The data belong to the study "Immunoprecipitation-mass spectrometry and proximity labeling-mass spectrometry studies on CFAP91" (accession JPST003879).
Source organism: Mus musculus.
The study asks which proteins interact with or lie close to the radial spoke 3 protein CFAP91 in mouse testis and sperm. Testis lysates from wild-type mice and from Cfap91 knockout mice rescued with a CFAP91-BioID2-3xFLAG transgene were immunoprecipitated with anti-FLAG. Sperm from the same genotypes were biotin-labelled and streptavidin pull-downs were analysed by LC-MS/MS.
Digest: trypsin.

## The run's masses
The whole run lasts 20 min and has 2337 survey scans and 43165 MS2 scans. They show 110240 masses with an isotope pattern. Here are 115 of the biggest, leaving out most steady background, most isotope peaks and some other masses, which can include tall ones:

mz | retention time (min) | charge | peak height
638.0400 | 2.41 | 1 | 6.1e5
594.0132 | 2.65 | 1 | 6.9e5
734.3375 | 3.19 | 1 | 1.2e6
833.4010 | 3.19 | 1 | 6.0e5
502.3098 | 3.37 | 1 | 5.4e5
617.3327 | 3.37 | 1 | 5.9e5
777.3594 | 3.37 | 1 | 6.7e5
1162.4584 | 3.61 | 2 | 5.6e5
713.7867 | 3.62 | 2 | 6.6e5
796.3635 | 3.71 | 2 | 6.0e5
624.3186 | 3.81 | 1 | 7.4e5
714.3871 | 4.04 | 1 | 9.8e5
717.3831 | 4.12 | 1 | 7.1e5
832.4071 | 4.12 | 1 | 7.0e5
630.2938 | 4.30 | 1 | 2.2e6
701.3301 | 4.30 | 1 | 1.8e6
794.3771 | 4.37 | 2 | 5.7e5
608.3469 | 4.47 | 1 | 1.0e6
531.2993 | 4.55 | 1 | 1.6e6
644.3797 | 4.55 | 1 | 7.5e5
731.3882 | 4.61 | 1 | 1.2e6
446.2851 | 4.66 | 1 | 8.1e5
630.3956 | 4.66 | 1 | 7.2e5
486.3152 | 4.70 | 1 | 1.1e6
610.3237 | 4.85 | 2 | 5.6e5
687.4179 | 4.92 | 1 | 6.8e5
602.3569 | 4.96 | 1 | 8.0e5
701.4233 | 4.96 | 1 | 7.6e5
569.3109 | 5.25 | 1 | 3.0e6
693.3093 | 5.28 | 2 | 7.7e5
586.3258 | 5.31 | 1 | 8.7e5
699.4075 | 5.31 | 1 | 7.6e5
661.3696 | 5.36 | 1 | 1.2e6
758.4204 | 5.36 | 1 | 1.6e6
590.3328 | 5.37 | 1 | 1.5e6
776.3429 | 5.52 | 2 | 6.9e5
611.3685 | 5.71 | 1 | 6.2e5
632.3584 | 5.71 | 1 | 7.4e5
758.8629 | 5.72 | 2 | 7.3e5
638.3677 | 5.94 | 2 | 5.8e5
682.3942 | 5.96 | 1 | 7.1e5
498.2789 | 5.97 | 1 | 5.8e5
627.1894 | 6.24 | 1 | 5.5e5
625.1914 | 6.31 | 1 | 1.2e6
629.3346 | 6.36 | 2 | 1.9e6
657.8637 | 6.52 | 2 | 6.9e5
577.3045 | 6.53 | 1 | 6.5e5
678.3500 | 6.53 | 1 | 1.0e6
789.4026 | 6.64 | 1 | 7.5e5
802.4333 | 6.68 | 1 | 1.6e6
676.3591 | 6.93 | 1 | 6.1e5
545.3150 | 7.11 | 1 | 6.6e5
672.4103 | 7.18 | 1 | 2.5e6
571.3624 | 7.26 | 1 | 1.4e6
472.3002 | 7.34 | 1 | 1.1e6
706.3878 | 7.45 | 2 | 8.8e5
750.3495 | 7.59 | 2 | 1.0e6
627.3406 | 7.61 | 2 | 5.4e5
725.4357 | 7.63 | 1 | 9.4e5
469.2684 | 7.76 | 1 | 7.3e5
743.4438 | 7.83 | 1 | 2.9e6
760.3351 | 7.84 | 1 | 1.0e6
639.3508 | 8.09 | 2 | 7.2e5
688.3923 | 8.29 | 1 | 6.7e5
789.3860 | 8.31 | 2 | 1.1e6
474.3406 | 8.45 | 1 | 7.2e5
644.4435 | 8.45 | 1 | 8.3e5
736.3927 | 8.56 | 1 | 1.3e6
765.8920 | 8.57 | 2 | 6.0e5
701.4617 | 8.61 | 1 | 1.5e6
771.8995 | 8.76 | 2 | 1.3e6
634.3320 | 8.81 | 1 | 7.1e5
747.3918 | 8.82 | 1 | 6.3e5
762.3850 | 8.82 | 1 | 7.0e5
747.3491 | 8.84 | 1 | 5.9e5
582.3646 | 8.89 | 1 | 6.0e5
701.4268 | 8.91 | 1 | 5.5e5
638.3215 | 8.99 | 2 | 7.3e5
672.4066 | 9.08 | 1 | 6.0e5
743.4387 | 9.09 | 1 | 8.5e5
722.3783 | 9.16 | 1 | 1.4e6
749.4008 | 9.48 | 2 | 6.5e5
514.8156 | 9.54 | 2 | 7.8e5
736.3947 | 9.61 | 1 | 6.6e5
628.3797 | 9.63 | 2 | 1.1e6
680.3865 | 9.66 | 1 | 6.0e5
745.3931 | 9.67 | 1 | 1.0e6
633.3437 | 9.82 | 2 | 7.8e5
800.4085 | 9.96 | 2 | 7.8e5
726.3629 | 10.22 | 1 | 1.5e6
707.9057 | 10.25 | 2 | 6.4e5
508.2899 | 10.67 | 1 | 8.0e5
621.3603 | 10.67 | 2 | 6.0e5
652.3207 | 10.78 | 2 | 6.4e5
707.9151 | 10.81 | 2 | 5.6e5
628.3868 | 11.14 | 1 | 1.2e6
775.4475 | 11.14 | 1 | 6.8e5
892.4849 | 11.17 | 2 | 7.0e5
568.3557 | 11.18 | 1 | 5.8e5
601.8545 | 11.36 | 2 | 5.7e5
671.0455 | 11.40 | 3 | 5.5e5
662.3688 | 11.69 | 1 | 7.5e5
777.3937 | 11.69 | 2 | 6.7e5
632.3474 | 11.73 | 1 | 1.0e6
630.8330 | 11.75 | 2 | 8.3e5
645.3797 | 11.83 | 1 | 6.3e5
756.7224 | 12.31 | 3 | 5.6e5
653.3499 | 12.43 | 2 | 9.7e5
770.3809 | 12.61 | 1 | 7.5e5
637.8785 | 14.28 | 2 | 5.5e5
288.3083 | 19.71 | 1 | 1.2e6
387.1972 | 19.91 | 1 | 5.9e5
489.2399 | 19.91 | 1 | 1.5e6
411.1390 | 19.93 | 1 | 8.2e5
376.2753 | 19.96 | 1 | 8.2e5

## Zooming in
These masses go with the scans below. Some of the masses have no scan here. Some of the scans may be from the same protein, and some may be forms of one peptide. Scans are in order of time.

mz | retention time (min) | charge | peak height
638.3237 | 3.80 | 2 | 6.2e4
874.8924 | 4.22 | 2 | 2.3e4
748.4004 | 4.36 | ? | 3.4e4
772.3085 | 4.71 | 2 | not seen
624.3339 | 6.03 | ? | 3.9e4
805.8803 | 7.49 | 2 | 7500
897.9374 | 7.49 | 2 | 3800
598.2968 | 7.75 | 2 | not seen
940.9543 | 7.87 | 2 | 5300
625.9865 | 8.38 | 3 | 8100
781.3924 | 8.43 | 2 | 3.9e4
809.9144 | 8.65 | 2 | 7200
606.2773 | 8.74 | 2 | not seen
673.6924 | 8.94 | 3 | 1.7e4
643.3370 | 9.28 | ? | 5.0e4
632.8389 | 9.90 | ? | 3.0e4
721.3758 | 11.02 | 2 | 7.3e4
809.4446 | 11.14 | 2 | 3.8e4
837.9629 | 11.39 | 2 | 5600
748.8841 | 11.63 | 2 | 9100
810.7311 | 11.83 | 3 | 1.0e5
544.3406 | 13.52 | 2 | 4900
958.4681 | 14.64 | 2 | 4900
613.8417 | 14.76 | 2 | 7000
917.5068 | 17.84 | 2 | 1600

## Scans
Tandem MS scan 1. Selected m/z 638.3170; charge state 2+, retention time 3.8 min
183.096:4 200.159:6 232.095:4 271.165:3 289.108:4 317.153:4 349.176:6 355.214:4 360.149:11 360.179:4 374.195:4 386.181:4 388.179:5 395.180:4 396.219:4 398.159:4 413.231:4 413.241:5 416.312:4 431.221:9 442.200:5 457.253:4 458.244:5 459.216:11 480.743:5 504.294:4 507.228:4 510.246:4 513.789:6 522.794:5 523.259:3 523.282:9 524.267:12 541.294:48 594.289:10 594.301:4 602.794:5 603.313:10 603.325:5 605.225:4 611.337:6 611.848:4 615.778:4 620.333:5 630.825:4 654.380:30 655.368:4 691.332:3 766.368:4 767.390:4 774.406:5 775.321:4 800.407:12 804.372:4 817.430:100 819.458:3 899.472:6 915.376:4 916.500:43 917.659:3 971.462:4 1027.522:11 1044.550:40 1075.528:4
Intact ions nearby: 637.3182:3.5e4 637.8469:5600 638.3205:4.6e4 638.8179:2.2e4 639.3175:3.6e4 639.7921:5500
Call: AC[Carbamidomethyl]QVYIQHTR
ID confidence: 99%
Runners-up: none found
From: Protein flightless-1 homolog (Flii, Q9JJ28)
Labelled peaks: y_3 at 413.231, y_4-H2O at 523.282, y_4-NH3 at 524.267, y_4 at 541.294, y_9-NH3(2+) at 594.289, y_9(2+) at 602.794, y_5 at 654.380, y_6-NH3 at 800.407, y_6 at 817.430, y_7-NH3 at 899.472, y_7 at 916.500, y_8-NH3 at 1027.522, y_8 at 1044.550

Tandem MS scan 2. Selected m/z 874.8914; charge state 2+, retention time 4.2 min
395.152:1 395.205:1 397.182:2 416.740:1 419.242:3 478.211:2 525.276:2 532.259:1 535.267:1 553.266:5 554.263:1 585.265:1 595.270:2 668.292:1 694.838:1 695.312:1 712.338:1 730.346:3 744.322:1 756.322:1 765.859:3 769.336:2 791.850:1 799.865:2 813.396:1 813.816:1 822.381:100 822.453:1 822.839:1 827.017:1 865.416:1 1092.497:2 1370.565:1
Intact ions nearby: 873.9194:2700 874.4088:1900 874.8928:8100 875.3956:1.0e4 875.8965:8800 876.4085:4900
Call: unknown

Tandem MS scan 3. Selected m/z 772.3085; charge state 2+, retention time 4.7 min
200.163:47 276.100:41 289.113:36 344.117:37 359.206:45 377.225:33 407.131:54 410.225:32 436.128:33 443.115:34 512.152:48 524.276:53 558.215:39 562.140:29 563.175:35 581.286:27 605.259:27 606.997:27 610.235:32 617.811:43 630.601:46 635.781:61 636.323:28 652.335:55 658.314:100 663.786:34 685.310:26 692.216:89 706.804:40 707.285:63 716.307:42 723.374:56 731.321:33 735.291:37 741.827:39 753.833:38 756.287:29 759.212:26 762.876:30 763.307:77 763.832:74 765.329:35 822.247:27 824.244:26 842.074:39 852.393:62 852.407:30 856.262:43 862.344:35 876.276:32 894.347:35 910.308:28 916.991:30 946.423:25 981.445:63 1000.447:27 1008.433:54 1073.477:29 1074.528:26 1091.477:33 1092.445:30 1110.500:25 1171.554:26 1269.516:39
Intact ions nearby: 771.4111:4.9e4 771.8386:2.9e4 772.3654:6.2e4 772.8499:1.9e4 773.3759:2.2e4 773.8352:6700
Call: [Carbamidomethyl]-GC[Carbamidomethyl]C[Carbamidomethyl]QEEAQFETK
ID confidence: 35%
Runners-up: none found
From: Selenoprotein F (Selenof, Q9ERR7), if the peptide is right
Labelled peaks: y_4 at 524.276, b_4 at 563.175, y_5 at 652.335, b_5 at 692.216, y_6 at 723.374, prec-H2O(2+) at 763.307, y_7 at 852.407

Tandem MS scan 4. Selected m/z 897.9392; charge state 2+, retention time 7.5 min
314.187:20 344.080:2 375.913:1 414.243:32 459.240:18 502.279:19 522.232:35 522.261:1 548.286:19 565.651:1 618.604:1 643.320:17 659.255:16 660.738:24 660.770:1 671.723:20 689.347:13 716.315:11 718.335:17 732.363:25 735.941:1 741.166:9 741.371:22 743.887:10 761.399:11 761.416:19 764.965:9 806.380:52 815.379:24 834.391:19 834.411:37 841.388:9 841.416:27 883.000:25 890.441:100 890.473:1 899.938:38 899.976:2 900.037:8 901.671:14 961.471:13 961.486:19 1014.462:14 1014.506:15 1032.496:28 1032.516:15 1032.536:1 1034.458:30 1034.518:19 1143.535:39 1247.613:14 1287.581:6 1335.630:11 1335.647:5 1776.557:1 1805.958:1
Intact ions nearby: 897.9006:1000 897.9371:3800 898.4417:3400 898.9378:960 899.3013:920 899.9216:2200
Call: LAEFSSQAAEEEEKVK
ID confidence: 90%
Runners-up: none found
From: Myosin-14 (Myh14, Q6URW6)
Labelled peaks: y_13-H2O(2+) at 732.363, y_13(2+) at 741.371, y_6 at 761.399, b_8 at 834.391, y_15(2+) at 841.388, y_7 at 890.441, y_8 at 961.486, y_9-H2O at 1014.506, y_9 at 1032.516, b_10 at 1034.458, y_10-NH3 at 1143.535, y_11 at 1247.613

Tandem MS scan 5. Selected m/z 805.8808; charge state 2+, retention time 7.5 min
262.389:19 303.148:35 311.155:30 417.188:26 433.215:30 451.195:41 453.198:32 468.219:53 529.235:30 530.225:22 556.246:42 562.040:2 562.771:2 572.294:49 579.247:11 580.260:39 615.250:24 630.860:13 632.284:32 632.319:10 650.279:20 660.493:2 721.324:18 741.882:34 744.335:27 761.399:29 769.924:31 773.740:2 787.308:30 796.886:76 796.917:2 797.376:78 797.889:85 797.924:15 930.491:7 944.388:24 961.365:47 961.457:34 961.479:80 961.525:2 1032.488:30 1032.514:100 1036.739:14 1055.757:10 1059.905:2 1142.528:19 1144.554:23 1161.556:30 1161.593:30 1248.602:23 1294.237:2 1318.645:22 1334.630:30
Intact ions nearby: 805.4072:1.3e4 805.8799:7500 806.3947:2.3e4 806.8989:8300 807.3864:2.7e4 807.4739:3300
Call: EFSSQAAEEEEKVK
ID confidence: 45%
Runners-up: none found
From: Myosin-14 (Myh14, Q6URW6), if the peptide is right
Labelled peaks: b_5 at 579.247, b_6 at 650.279, b_7 at 721.324, y_6 at 761.399, prec-H2O(2+) at 796.886, prec-NH3(2+) at 797.376, y_8 at 961.479, y_9 at 1032.514, y_12 at 1334.630

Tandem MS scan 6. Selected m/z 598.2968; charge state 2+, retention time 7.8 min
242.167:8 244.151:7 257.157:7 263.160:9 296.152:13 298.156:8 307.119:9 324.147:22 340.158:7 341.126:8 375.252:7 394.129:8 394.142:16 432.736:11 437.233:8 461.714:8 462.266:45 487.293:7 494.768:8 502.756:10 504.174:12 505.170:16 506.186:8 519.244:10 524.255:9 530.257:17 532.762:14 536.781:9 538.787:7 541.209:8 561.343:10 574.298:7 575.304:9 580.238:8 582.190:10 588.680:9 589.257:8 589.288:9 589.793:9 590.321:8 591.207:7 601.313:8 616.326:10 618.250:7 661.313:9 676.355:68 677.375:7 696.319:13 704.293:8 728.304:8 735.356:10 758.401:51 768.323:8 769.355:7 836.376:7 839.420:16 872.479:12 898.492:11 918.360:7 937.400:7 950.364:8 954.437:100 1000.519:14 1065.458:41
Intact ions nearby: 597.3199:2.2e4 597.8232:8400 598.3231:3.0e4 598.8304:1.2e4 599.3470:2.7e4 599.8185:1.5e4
Call: GIADMM[Oxidation]VSSIR
ID confidence: 40%
Runners-up: IQDYDVSLDK, 35%; GIADM[Oxidation]MVSSIR, 15%
From: Phosducin-like protein 2 (Pdcl2, Q78Y63), if the peptide is right
Labelled peaks (top candidate): y_4 at 462.266, y_5 at 561.343, prec-H2O(2+) at 589.288, prec-H2O(2+) 13C at 589.793, y_7 at 839.420, y_8-NH3 at 937.400, y_8 at 954.437

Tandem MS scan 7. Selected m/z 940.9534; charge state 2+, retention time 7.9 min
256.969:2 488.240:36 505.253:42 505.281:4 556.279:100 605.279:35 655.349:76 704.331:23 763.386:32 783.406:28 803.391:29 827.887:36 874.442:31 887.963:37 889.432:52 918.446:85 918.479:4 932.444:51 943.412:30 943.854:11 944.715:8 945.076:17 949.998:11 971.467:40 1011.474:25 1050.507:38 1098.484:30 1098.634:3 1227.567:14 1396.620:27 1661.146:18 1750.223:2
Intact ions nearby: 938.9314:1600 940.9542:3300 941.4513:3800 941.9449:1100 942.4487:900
Call: [Carbamidomethyl]-GIEQAVQSHAVAEEEAR
ID confidence: 30%
Runners-up: none found
From: MICOS complex subunit Mic60 (Immt, Q8CAQ8), if the peptide is right
Labelled peaks: b_5 at 556.279, y_11-NH3(2+) at 605.279, b_6 at 655.349, y_6 at 704.331, b_7 at 783.406, y_7 at 803.391, y_8 at 874.442, prec-NH3(2+) at 932.444, y_9 at 1011.474

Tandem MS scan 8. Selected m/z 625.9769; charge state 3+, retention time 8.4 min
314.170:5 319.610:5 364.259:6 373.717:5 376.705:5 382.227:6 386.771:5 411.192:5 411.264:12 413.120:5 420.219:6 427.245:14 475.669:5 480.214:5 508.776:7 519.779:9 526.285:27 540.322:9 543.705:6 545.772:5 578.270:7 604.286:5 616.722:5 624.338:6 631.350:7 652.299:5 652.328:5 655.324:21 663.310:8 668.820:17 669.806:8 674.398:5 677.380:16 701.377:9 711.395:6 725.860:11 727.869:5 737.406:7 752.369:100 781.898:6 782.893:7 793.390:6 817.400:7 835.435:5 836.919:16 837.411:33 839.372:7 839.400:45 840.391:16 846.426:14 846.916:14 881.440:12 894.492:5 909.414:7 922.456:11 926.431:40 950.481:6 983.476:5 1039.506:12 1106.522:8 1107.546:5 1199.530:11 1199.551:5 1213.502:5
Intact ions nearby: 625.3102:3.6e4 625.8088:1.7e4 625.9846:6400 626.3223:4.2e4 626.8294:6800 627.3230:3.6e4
Call: [Carbamidomethyl]-GAQLLHC[Carbamidomethyl]LSSPEDVHR
ID confidence: 85%
Runners-up: none found
From: Zona pellucida sperm-binding protein 3 receptor (Zp3r, Q60736)
Labelled peaks: y_7-H2O(2+) at 411.192, b_5 at 540.322, y_5 at 655.324, y_11(2+) at 668.820, b_6 at 677.380, y_6 at 752.369, y_13(2+) at 781.898, y_14-H2O(2+) at 836.919, b_7 at 837.411, y_7 at 839.400, y_15(2+) at 881.440, y_8-NH3 at 909.414, y_8 at 926.431, b_8 at 950.481, y_9 at 1039.506, b_10-H2O at 1106.522, b_10-NH3 at 1107.546, y_10 at 1199.551

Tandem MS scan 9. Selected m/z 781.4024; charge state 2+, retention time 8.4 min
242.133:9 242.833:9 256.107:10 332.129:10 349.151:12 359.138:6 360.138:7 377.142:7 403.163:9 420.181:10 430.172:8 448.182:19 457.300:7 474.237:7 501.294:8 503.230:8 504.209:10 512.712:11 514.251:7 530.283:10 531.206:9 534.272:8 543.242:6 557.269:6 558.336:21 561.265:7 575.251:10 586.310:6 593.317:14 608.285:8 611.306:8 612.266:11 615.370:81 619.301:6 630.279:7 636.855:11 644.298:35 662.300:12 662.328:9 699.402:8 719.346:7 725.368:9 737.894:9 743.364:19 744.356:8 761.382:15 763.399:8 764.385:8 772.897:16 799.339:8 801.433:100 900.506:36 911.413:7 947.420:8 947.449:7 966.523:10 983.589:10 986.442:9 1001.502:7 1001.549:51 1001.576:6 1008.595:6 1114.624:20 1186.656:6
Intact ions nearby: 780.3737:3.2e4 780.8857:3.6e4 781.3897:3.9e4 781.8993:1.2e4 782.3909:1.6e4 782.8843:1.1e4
Call: SSDSALTVWGTGKPR
ID confidence: 99%
Runners-up: none found
From: GDP-L-fucose synthase (Gfus, P23591)
Labelled peaks: b_6-H2O at 543.242, y_5 at 558.336, y_12(2+) at 636.855, b_7-H2O at 644.298, b_7 at 662.300, y_14(2+) at 737.894, b_8-H2O at 743.364, b_8 at 761.382, prec-NH3(2+) at 772.897, y_7 at 801.433, y_8 at 900.506, b_9 at 947.449, b_10-H2O at 986.442, y_9 at 1001.549, y_10 at 1114.624

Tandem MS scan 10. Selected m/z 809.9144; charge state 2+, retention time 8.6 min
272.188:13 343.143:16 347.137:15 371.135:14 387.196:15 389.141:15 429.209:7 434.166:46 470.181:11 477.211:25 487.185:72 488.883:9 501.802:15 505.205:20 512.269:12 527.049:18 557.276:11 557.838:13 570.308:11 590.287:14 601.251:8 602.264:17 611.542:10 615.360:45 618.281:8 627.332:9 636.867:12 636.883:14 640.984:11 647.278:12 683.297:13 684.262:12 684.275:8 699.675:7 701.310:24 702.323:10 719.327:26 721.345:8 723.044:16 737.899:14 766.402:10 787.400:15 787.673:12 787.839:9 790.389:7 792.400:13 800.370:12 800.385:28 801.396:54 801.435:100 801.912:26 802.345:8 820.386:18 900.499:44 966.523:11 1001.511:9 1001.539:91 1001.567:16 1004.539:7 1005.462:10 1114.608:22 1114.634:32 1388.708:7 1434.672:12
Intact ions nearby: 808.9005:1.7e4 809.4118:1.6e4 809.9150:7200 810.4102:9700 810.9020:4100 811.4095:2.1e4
Against scan 9, this peptide measures about 57.02 Da heavier. Shared peaks include scan 9's y_7, y_8, y_9, y_10 and y_12(2+). Shifted by that mass, divided by the ion's charge: scan 9's b_7 to 719.327, y_5 to 615.360 (y_6 here), y_14(2+) to 766.402.
Call: SSD[Carbamidomethyl]SALTVWGTGKPR
ID confidence: 65%
Runners-up: [Carbamidomethyl]-SSDSALTVWGTGKPR, 5%
These differ only in where the modification sits.
From: GDP-L-fucose synthase (Gfus, P23591), if the peptide is right
Labelled peaks (top candidate): b_5-H2O at 487.185, y_6 at 615.360, b_6 at 618.281, y_12(2+) at 636.867, b_7-H2O at 701.310, b_7 at 719.327, y_14(2+) at 766.402, b_8-H2O at 800.385, prec-NH3(2+) at 801.396, y_7 at 801.435, y_8 at 900.499, y_9 at 1001.539, y_10 at 1114.634

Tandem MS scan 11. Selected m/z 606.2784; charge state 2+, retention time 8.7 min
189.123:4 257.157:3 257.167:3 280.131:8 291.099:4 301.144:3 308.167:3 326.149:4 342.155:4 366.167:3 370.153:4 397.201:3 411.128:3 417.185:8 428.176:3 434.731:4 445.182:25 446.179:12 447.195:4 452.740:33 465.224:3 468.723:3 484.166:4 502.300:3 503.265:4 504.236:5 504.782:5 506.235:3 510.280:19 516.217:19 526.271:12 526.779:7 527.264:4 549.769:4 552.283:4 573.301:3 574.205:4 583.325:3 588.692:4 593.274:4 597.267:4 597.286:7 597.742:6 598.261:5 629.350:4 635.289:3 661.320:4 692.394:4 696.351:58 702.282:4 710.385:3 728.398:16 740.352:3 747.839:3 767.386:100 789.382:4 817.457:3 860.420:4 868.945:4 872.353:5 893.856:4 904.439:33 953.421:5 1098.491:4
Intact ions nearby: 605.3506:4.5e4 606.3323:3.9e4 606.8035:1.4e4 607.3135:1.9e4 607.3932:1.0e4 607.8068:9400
Call: C[Carbamidomethyl]FHAWSTFR
ID confidence: 95%
Runners-up: none found
From: Protein flightless-1 homolog (Flii, Q9JJ28)
Labelled peaks: prec-H2O(2+) at 597.267, y_5 at 696.351, b_5 at 702.282, y_6 at 767.386, b_7-H2O at 872.353, y_7 at 904.439

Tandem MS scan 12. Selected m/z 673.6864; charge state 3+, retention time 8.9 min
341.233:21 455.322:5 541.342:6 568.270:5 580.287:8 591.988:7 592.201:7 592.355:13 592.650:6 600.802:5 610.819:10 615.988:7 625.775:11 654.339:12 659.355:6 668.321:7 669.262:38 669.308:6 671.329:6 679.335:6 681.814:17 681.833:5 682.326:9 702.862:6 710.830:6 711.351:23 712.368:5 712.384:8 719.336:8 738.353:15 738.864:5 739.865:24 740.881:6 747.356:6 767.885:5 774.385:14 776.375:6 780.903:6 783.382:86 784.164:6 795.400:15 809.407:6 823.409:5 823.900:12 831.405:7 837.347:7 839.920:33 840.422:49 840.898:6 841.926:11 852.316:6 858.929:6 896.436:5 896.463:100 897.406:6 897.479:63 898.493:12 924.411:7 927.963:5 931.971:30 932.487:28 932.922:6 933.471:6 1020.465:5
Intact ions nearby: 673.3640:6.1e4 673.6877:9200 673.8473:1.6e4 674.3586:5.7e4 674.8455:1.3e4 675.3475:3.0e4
Call: no confident match

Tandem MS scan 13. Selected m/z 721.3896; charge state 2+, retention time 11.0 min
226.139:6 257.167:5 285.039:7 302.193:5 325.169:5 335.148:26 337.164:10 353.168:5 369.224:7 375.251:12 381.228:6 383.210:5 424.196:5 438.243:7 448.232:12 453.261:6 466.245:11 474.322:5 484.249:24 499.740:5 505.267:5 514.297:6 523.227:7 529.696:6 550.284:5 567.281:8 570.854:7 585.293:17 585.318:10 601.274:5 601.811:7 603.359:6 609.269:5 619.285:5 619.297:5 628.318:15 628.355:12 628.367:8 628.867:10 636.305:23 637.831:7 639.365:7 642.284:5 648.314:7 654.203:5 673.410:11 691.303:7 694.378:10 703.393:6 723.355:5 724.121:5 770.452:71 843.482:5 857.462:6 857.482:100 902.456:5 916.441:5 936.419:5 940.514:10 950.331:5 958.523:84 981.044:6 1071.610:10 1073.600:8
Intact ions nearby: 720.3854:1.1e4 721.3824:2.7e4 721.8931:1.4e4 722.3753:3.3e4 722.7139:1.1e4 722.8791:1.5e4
Call: EGPSLTSPAQVLSR
ID confidence: 90%
Runners-up: none found
From: Triokinase/FMN cyclase (Tkfc, Q8VC30)
Labelled peaks: b_5 at 484.249, b_6-H2O at 567.281, b_6 at 585.293, y_12(2+) at 628.355, y_6 at 673.410, y_7 at 770.452, y_8 at 857.482, y_9-H2O at 940.514, y_9 at 958.523, y_10 at 1071.610

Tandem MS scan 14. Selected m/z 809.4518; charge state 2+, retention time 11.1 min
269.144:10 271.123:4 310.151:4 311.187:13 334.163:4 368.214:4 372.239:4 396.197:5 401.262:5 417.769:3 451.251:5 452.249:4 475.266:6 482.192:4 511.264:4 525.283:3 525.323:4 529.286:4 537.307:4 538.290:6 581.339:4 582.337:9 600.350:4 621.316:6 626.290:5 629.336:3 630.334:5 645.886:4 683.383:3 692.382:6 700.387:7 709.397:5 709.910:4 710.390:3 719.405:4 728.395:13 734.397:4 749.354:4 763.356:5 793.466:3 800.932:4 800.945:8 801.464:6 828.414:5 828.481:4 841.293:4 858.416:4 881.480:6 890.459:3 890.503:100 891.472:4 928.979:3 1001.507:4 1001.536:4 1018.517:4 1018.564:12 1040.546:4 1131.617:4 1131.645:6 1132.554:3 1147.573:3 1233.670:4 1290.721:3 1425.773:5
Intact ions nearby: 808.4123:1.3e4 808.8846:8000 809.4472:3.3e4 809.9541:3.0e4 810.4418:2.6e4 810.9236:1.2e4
Call: VTQGTLQPTLYQIR
ID confidence: 90%
Runners-up: none found
From: Protein flightless-1 homolog (Flii, Q9JJ28)
Labelled peaks: y_12-H2O(2+) at 700.387, y_12(2+) at 709.397, b_7-H2O at 710.390, b_7 at 728.395, y_6 at 793.466, prec-NH3(2+) at 800.932, y_7 at 890.503, y_8-NH3 at 1001.536, y_8 at 1018.564, y_9 at 1131.645, b_13-H2O at 1425.773

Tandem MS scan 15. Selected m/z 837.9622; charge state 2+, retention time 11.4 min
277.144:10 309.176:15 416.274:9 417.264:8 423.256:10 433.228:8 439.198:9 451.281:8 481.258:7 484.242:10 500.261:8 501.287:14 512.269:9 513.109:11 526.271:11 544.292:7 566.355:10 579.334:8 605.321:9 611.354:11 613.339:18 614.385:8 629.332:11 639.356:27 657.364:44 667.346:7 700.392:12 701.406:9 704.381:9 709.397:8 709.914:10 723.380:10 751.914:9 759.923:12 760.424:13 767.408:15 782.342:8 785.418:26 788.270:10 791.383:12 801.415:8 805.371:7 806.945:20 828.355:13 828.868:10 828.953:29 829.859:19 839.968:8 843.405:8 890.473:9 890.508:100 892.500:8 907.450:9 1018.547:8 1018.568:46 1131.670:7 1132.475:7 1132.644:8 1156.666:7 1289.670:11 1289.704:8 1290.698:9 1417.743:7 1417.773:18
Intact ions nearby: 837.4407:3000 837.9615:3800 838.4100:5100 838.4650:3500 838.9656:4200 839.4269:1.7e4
Against scan 14, the neutral mass is about 57.02 Da heavier. Shared peaks include scan 14's y_7, y_8, y_9 and y_12(2+). Moved by the same mass: scan 14's b_7 to 785.418.
Call: [Carbamidomethyl]-VTQGTLQPTLYQIR
ID confidence: 70%
Runners-up: none found
From: Protein flightless-1 homolog (Flii, Q9JJ28), if the peptide is right
Labelled peaks: b_5-H2O at 526.271, y_4 at 579.334, b_6-H2O at 639.356, b_6 at 657.364, y_12-H2O(2+) at 700.392, y_12(2+) at 709.397, y_13(2+) at 759.923, y_13(2+) 13C at 760.424, b_7-H2O at 767.408, b_7 at 785.418, prec-H2O(2+) at 828.953, y_7 at 890.508, y_8 at 1018.568, y_9 at 1131.670, y_11 at 1289.704, y_11 13C at 1290.698, y_12 at 1417.773

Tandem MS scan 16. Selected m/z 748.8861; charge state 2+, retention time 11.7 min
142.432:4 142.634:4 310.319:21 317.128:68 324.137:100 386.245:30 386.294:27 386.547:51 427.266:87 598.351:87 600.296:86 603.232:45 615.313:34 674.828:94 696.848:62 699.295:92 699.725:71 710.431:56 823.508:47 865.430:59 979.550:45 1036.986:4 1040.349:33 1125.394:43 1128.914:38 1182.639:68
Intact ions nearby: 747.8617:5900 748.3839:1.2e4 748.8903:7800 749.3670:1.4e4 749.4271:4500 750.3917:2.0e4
Call: DAEGTEALIAELHK
ID confidence: 60%
Runners-up: none found
From: Dynein regulatory complex protein 8 (Efcab2, Q9CQ46), if the peptide is right
Labelled peaks: b_6 at 603.232, y_6 at 710.431, y_7 at 823.508

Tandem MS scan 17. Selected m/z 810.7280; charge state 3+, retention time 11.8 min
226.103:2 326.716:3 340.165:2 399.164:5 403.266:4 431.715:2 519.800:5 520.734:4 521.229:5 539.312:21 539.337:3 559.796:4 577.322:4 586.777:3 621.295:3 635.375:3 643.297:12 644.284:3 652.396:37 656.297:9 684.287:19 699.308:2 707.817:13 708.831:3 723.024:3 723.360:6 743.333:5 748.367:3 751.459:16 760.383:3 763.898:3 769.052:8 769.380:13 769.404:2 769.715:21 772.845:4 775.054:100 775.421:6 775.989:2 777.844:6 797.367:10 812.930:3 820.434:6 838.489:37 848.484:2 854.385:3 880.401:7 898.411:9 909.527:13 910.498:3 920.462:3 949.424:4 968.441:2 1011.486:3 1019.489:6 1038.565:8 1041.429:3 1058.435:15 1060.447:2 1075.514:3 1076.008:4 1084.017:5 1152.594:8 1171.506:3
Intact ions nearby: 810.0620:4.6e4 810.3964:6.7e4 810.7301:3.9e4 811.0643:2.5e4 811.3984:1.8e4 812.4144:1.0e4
Call: KAEDM[Oxidation]AELTC[Carbamidomethyl]LNEASVLHNLR
ID confidence: 99%
Runners-up: none found
From: Myosin-14 (Myh14, Q6URW6)
Labelled peaks: y_4 at 539.312, y_5-NH3 at 635.375, y_5 at 652.396, y_6 at 751.459, y_13(2+) at 763.898, y_14(2+) at 820.434, y_7 at 838.489, y_8 at 909.527, y_16(2+) at 920.462, y_9 at 1038.565, y_10 at 1152.594

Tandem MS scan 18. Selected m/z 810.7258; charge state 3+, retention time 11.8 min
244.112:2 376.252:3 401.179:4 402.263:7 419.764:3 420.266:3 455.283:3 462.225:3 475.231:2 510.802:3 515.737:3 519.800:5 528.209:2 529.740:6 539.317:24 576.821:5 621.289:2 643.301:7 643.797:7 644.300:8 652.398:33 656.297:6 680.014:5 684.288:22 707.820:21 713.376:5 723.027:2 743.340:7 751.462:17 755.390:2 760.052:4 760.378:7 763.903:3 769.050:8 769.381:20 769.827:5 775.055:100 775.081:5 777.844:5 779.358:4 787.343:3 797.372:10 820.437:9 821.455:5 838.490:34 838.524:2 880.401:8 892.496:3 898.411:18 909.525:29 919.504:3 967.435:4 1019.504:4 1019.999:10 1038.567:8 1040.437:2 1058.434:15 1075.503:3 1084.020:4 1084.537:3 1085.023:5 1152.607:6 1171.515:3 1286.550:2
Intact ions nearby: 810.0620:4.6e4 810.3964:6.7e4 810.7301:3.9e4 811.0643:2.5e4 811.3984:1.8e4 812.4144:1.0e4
Same precursor as scan 17 and at about the same time. Recurring here: scan 17's y_5, y_6, y_7, y_8, y_9, y_10, y_13(2+) and y_14(2+).
Call: KAEDM[Oxidation]AELTC[Carbamidomethyl]LNEASVLHNLR
ID confidence: 90%
Runners-up: none found
From: Myosin-14 (Myh14, Q6URW6)
Labelled peaks: y_5 at 652.398, y_12(2+) at 713.376, y_6 at 751.462, y_13-NH3(2+) at 755.390, y_13(2+) at 763.903, y_14(2+) at 820.437, y_7-NH3 at 821.455, y_7 at 838.490, y_8-NH3 at 892.496, y_8 at 909.525, y_9 at 1038.567, y_10 at 1152.607

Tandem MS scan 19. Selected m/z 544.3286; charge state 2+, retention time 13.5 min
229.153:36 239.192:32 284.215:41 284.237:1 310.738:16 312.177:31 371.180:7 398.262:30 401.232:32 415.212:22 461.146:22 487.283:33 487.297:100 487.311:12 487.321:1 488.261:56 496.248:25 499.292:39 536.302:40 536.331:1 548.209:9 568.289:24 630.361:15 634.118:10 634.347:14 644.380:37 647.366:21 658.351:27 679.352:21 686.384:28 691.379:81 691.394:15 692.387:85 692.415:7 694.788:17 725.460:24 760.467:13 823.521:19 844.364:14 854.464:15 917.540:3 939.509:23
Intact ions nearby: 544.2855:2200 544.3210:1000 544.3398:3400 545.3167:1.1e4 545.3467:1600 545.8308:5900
Call: VALIGFPSVGK
ID confidence: 70%
Runners-up: none found
From: Developmentally-regulated GTP-binding protein 2 (Drg2, Q9QXB9), if the peptide is right
Labelled peaks: y_5 at 487.283, y_6 at 634.347, y_7 at 691.379, y_9 at 917.540

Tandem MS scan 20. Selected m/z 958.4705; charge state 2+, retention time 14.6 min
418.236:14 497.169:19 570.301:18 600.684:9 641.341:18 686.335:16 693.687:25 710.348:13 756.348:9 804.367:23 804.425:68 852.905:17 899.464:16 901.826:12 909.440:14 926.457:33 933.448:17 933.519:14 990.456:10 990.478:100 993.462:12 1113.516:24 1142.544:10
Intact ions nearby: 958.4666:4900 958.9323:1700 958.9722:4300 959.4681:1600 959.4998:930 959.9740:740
Call: LVNQDADGIGEIC[Carbamidomethyl]LWGR
ID confidence: 90%
Runners-up: none found
From: Long-chain-fatty-acid--CoA ligase ACSBG1 (Acsbg1, Q99PU5)
Labelled peaks: b_7 at 756.348, y_6 at 804.425, b_9-NH3 at 909.440, b_9 at 926.457, y_7 at 933.448, y_8 at 990.478

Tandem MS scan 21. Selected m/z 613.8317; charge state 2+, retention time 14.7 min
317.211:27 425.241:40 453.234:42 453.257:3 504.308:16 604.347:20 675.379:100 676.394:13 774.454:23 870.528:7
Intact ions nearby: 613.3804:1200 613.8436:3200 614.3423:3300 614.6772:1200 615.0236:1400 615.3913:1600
Call: LN[Deamidated]HSVAKETAR
ID confidence: 50%
Runners-up: none found
From: SNARE-associated protein Snapin (Snapin, Q9Z266), if the peptide is right
Labelled peaks: y_5 at 604.347, y_6 at 675.379, y_7 at 774.454

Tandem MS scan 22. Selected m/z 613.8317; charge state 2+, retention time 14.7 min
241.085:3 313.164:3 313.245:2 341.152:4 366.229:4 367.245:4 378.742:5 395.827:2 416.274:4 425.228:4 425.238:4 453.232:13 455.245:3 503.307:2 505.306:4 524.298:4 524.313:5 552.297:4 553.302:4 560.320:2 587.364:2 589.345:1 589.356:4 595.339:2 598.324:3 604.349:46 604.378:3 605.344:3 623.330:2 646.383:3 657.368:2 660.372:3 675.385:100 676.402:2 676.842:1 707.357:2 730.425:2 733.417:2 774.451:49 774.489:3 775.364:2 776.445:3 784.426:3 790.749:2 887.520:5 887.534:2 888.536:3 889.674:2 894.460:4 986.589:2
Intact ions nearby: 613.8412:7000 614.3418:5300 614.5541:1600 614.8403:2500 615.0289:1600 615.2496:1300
Call: unidentified

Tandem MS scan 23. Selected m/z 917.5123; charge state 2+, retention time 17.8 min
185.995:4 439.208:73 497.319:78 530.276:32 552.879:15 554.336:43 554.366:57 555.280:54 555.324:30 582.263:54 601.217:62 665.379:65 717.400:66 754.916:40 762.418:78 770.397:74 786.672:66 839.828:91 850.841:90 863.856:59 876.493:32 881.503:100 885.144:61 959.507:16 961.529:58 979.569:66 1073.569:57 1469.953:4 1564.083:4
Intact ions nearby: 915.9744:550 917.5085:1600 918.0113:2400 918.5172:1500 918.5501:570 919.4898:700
Call: [Carbamidomethyl]-VGLGLGYLELPQINYK
ID confidence: 35%
Runners-up: none found
From: Protein flightless-1 homolog (Flii, Q9JJ28), if the peptide is right
Labelled peaks: b_6 at 554.336, b_7 at 717.400, y_6 at 762.418, b_9 at 959.507

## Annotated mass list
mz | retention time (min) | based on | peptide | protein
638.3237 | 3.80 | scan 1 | AC[Carbamidomethyl]QVYIQHTR | Flii
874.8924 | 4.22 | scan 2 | unassigned | -
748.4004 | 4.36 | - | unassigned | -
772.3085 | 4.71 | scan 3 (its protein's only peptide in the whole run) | [Carbamidomethyl]-GC[Carbamidomethyl]C[Carbamidomethyl]QEEAQFETK (only a guess) | Selenof, if the peptide is right (rests on one peptide)
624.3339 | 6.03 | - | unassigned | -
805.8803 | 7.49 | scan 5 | EFSSQAAEEEEKVK (only a guess) | Myh14, if the peptide is right
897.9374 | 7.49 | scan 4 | LAEFSSQAAEEEEKVK | Myh14
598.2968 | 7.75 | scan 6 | GIADMM[Oxidation]VSSIR (only a guess) | Pdcl2, if the peptide is right
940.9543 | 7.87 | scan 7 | [Carbamidomethyl]-GIEQAVQSHAVAEEEAR (only a guess) | Immt, if the peptide is right
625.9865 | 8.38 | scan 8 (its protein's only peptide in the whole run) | [Carbamidomethyl]-GAQLLHC[Carbamidomethyl]LSSPEDVHR | Zp3r (rests on one peptide)
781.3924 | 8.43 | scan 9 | SSDSALTVWGTGKPR | Gfus
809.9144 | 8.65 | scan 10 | SSD[Carbamidomethyl]SALTVWGTGKPR (uncertain) | Gfus, if the peptide is right
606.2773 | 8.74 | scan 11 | C[Carbamidomethyl]FHAWSTFR | Flii
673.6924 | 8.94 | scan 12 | unassigned | -
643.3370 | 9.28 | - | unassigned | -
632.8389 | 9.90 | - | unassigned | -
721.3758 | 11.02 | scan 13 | EGPSLTSPAQVLSR | Tkfc
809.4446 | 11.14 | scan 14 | VTQGTLQPTLYQIR | Flii
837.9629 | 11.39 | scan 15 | [Carbamidomethyl]-VTQGTLQPTLYQIR (uncertain) | Flii, if the peptide is right
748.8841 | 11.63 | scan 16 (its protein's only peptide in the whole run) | DAEGTEALIAELHK (uncertain) | Efcab2, if the peptide is right (rests on one peptide)
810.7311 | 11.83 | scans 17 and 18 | KAEDM[Oxidation]AELTC[Carbamidomethyl]LNEASVLHNLR | Myh14
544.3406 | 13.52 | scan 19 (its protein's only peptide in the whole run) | VALIGFPSVGK (uncertain) | Drg2, if the peptide is right (rests on one peptide)
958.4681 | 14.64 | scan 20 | LVNQDADGIGEIC[Carbamidomethyl]LWGR | Acsbg1
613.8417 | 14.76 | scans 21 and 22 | LN[Deamidated]HSVAKETAR (uncertain) | Snapin, if the peptide is right
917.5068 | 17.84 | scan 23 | [Carbamidomethyl]-VGLGLGYLELPQINYK (only a guess) | Flii, if the peptide is right

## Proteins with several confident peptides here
- Scans 1, 11 and 14: 3 peptides of Protein flightless-1 homolog (Flii, Q9JJ28). These scans cover residues 1049-1062, 1225-1234 and 1259-1267 of its 1271 residues. Scans 15 and 23 may belong here too.
- Scans 4, 17 and 18: 2 peptides of Myosin-14 (Myh14, Q6URW6). These scans cover residues 102-122 and 1029-1044 of its 2000 residues. Scan 5 may belong here too.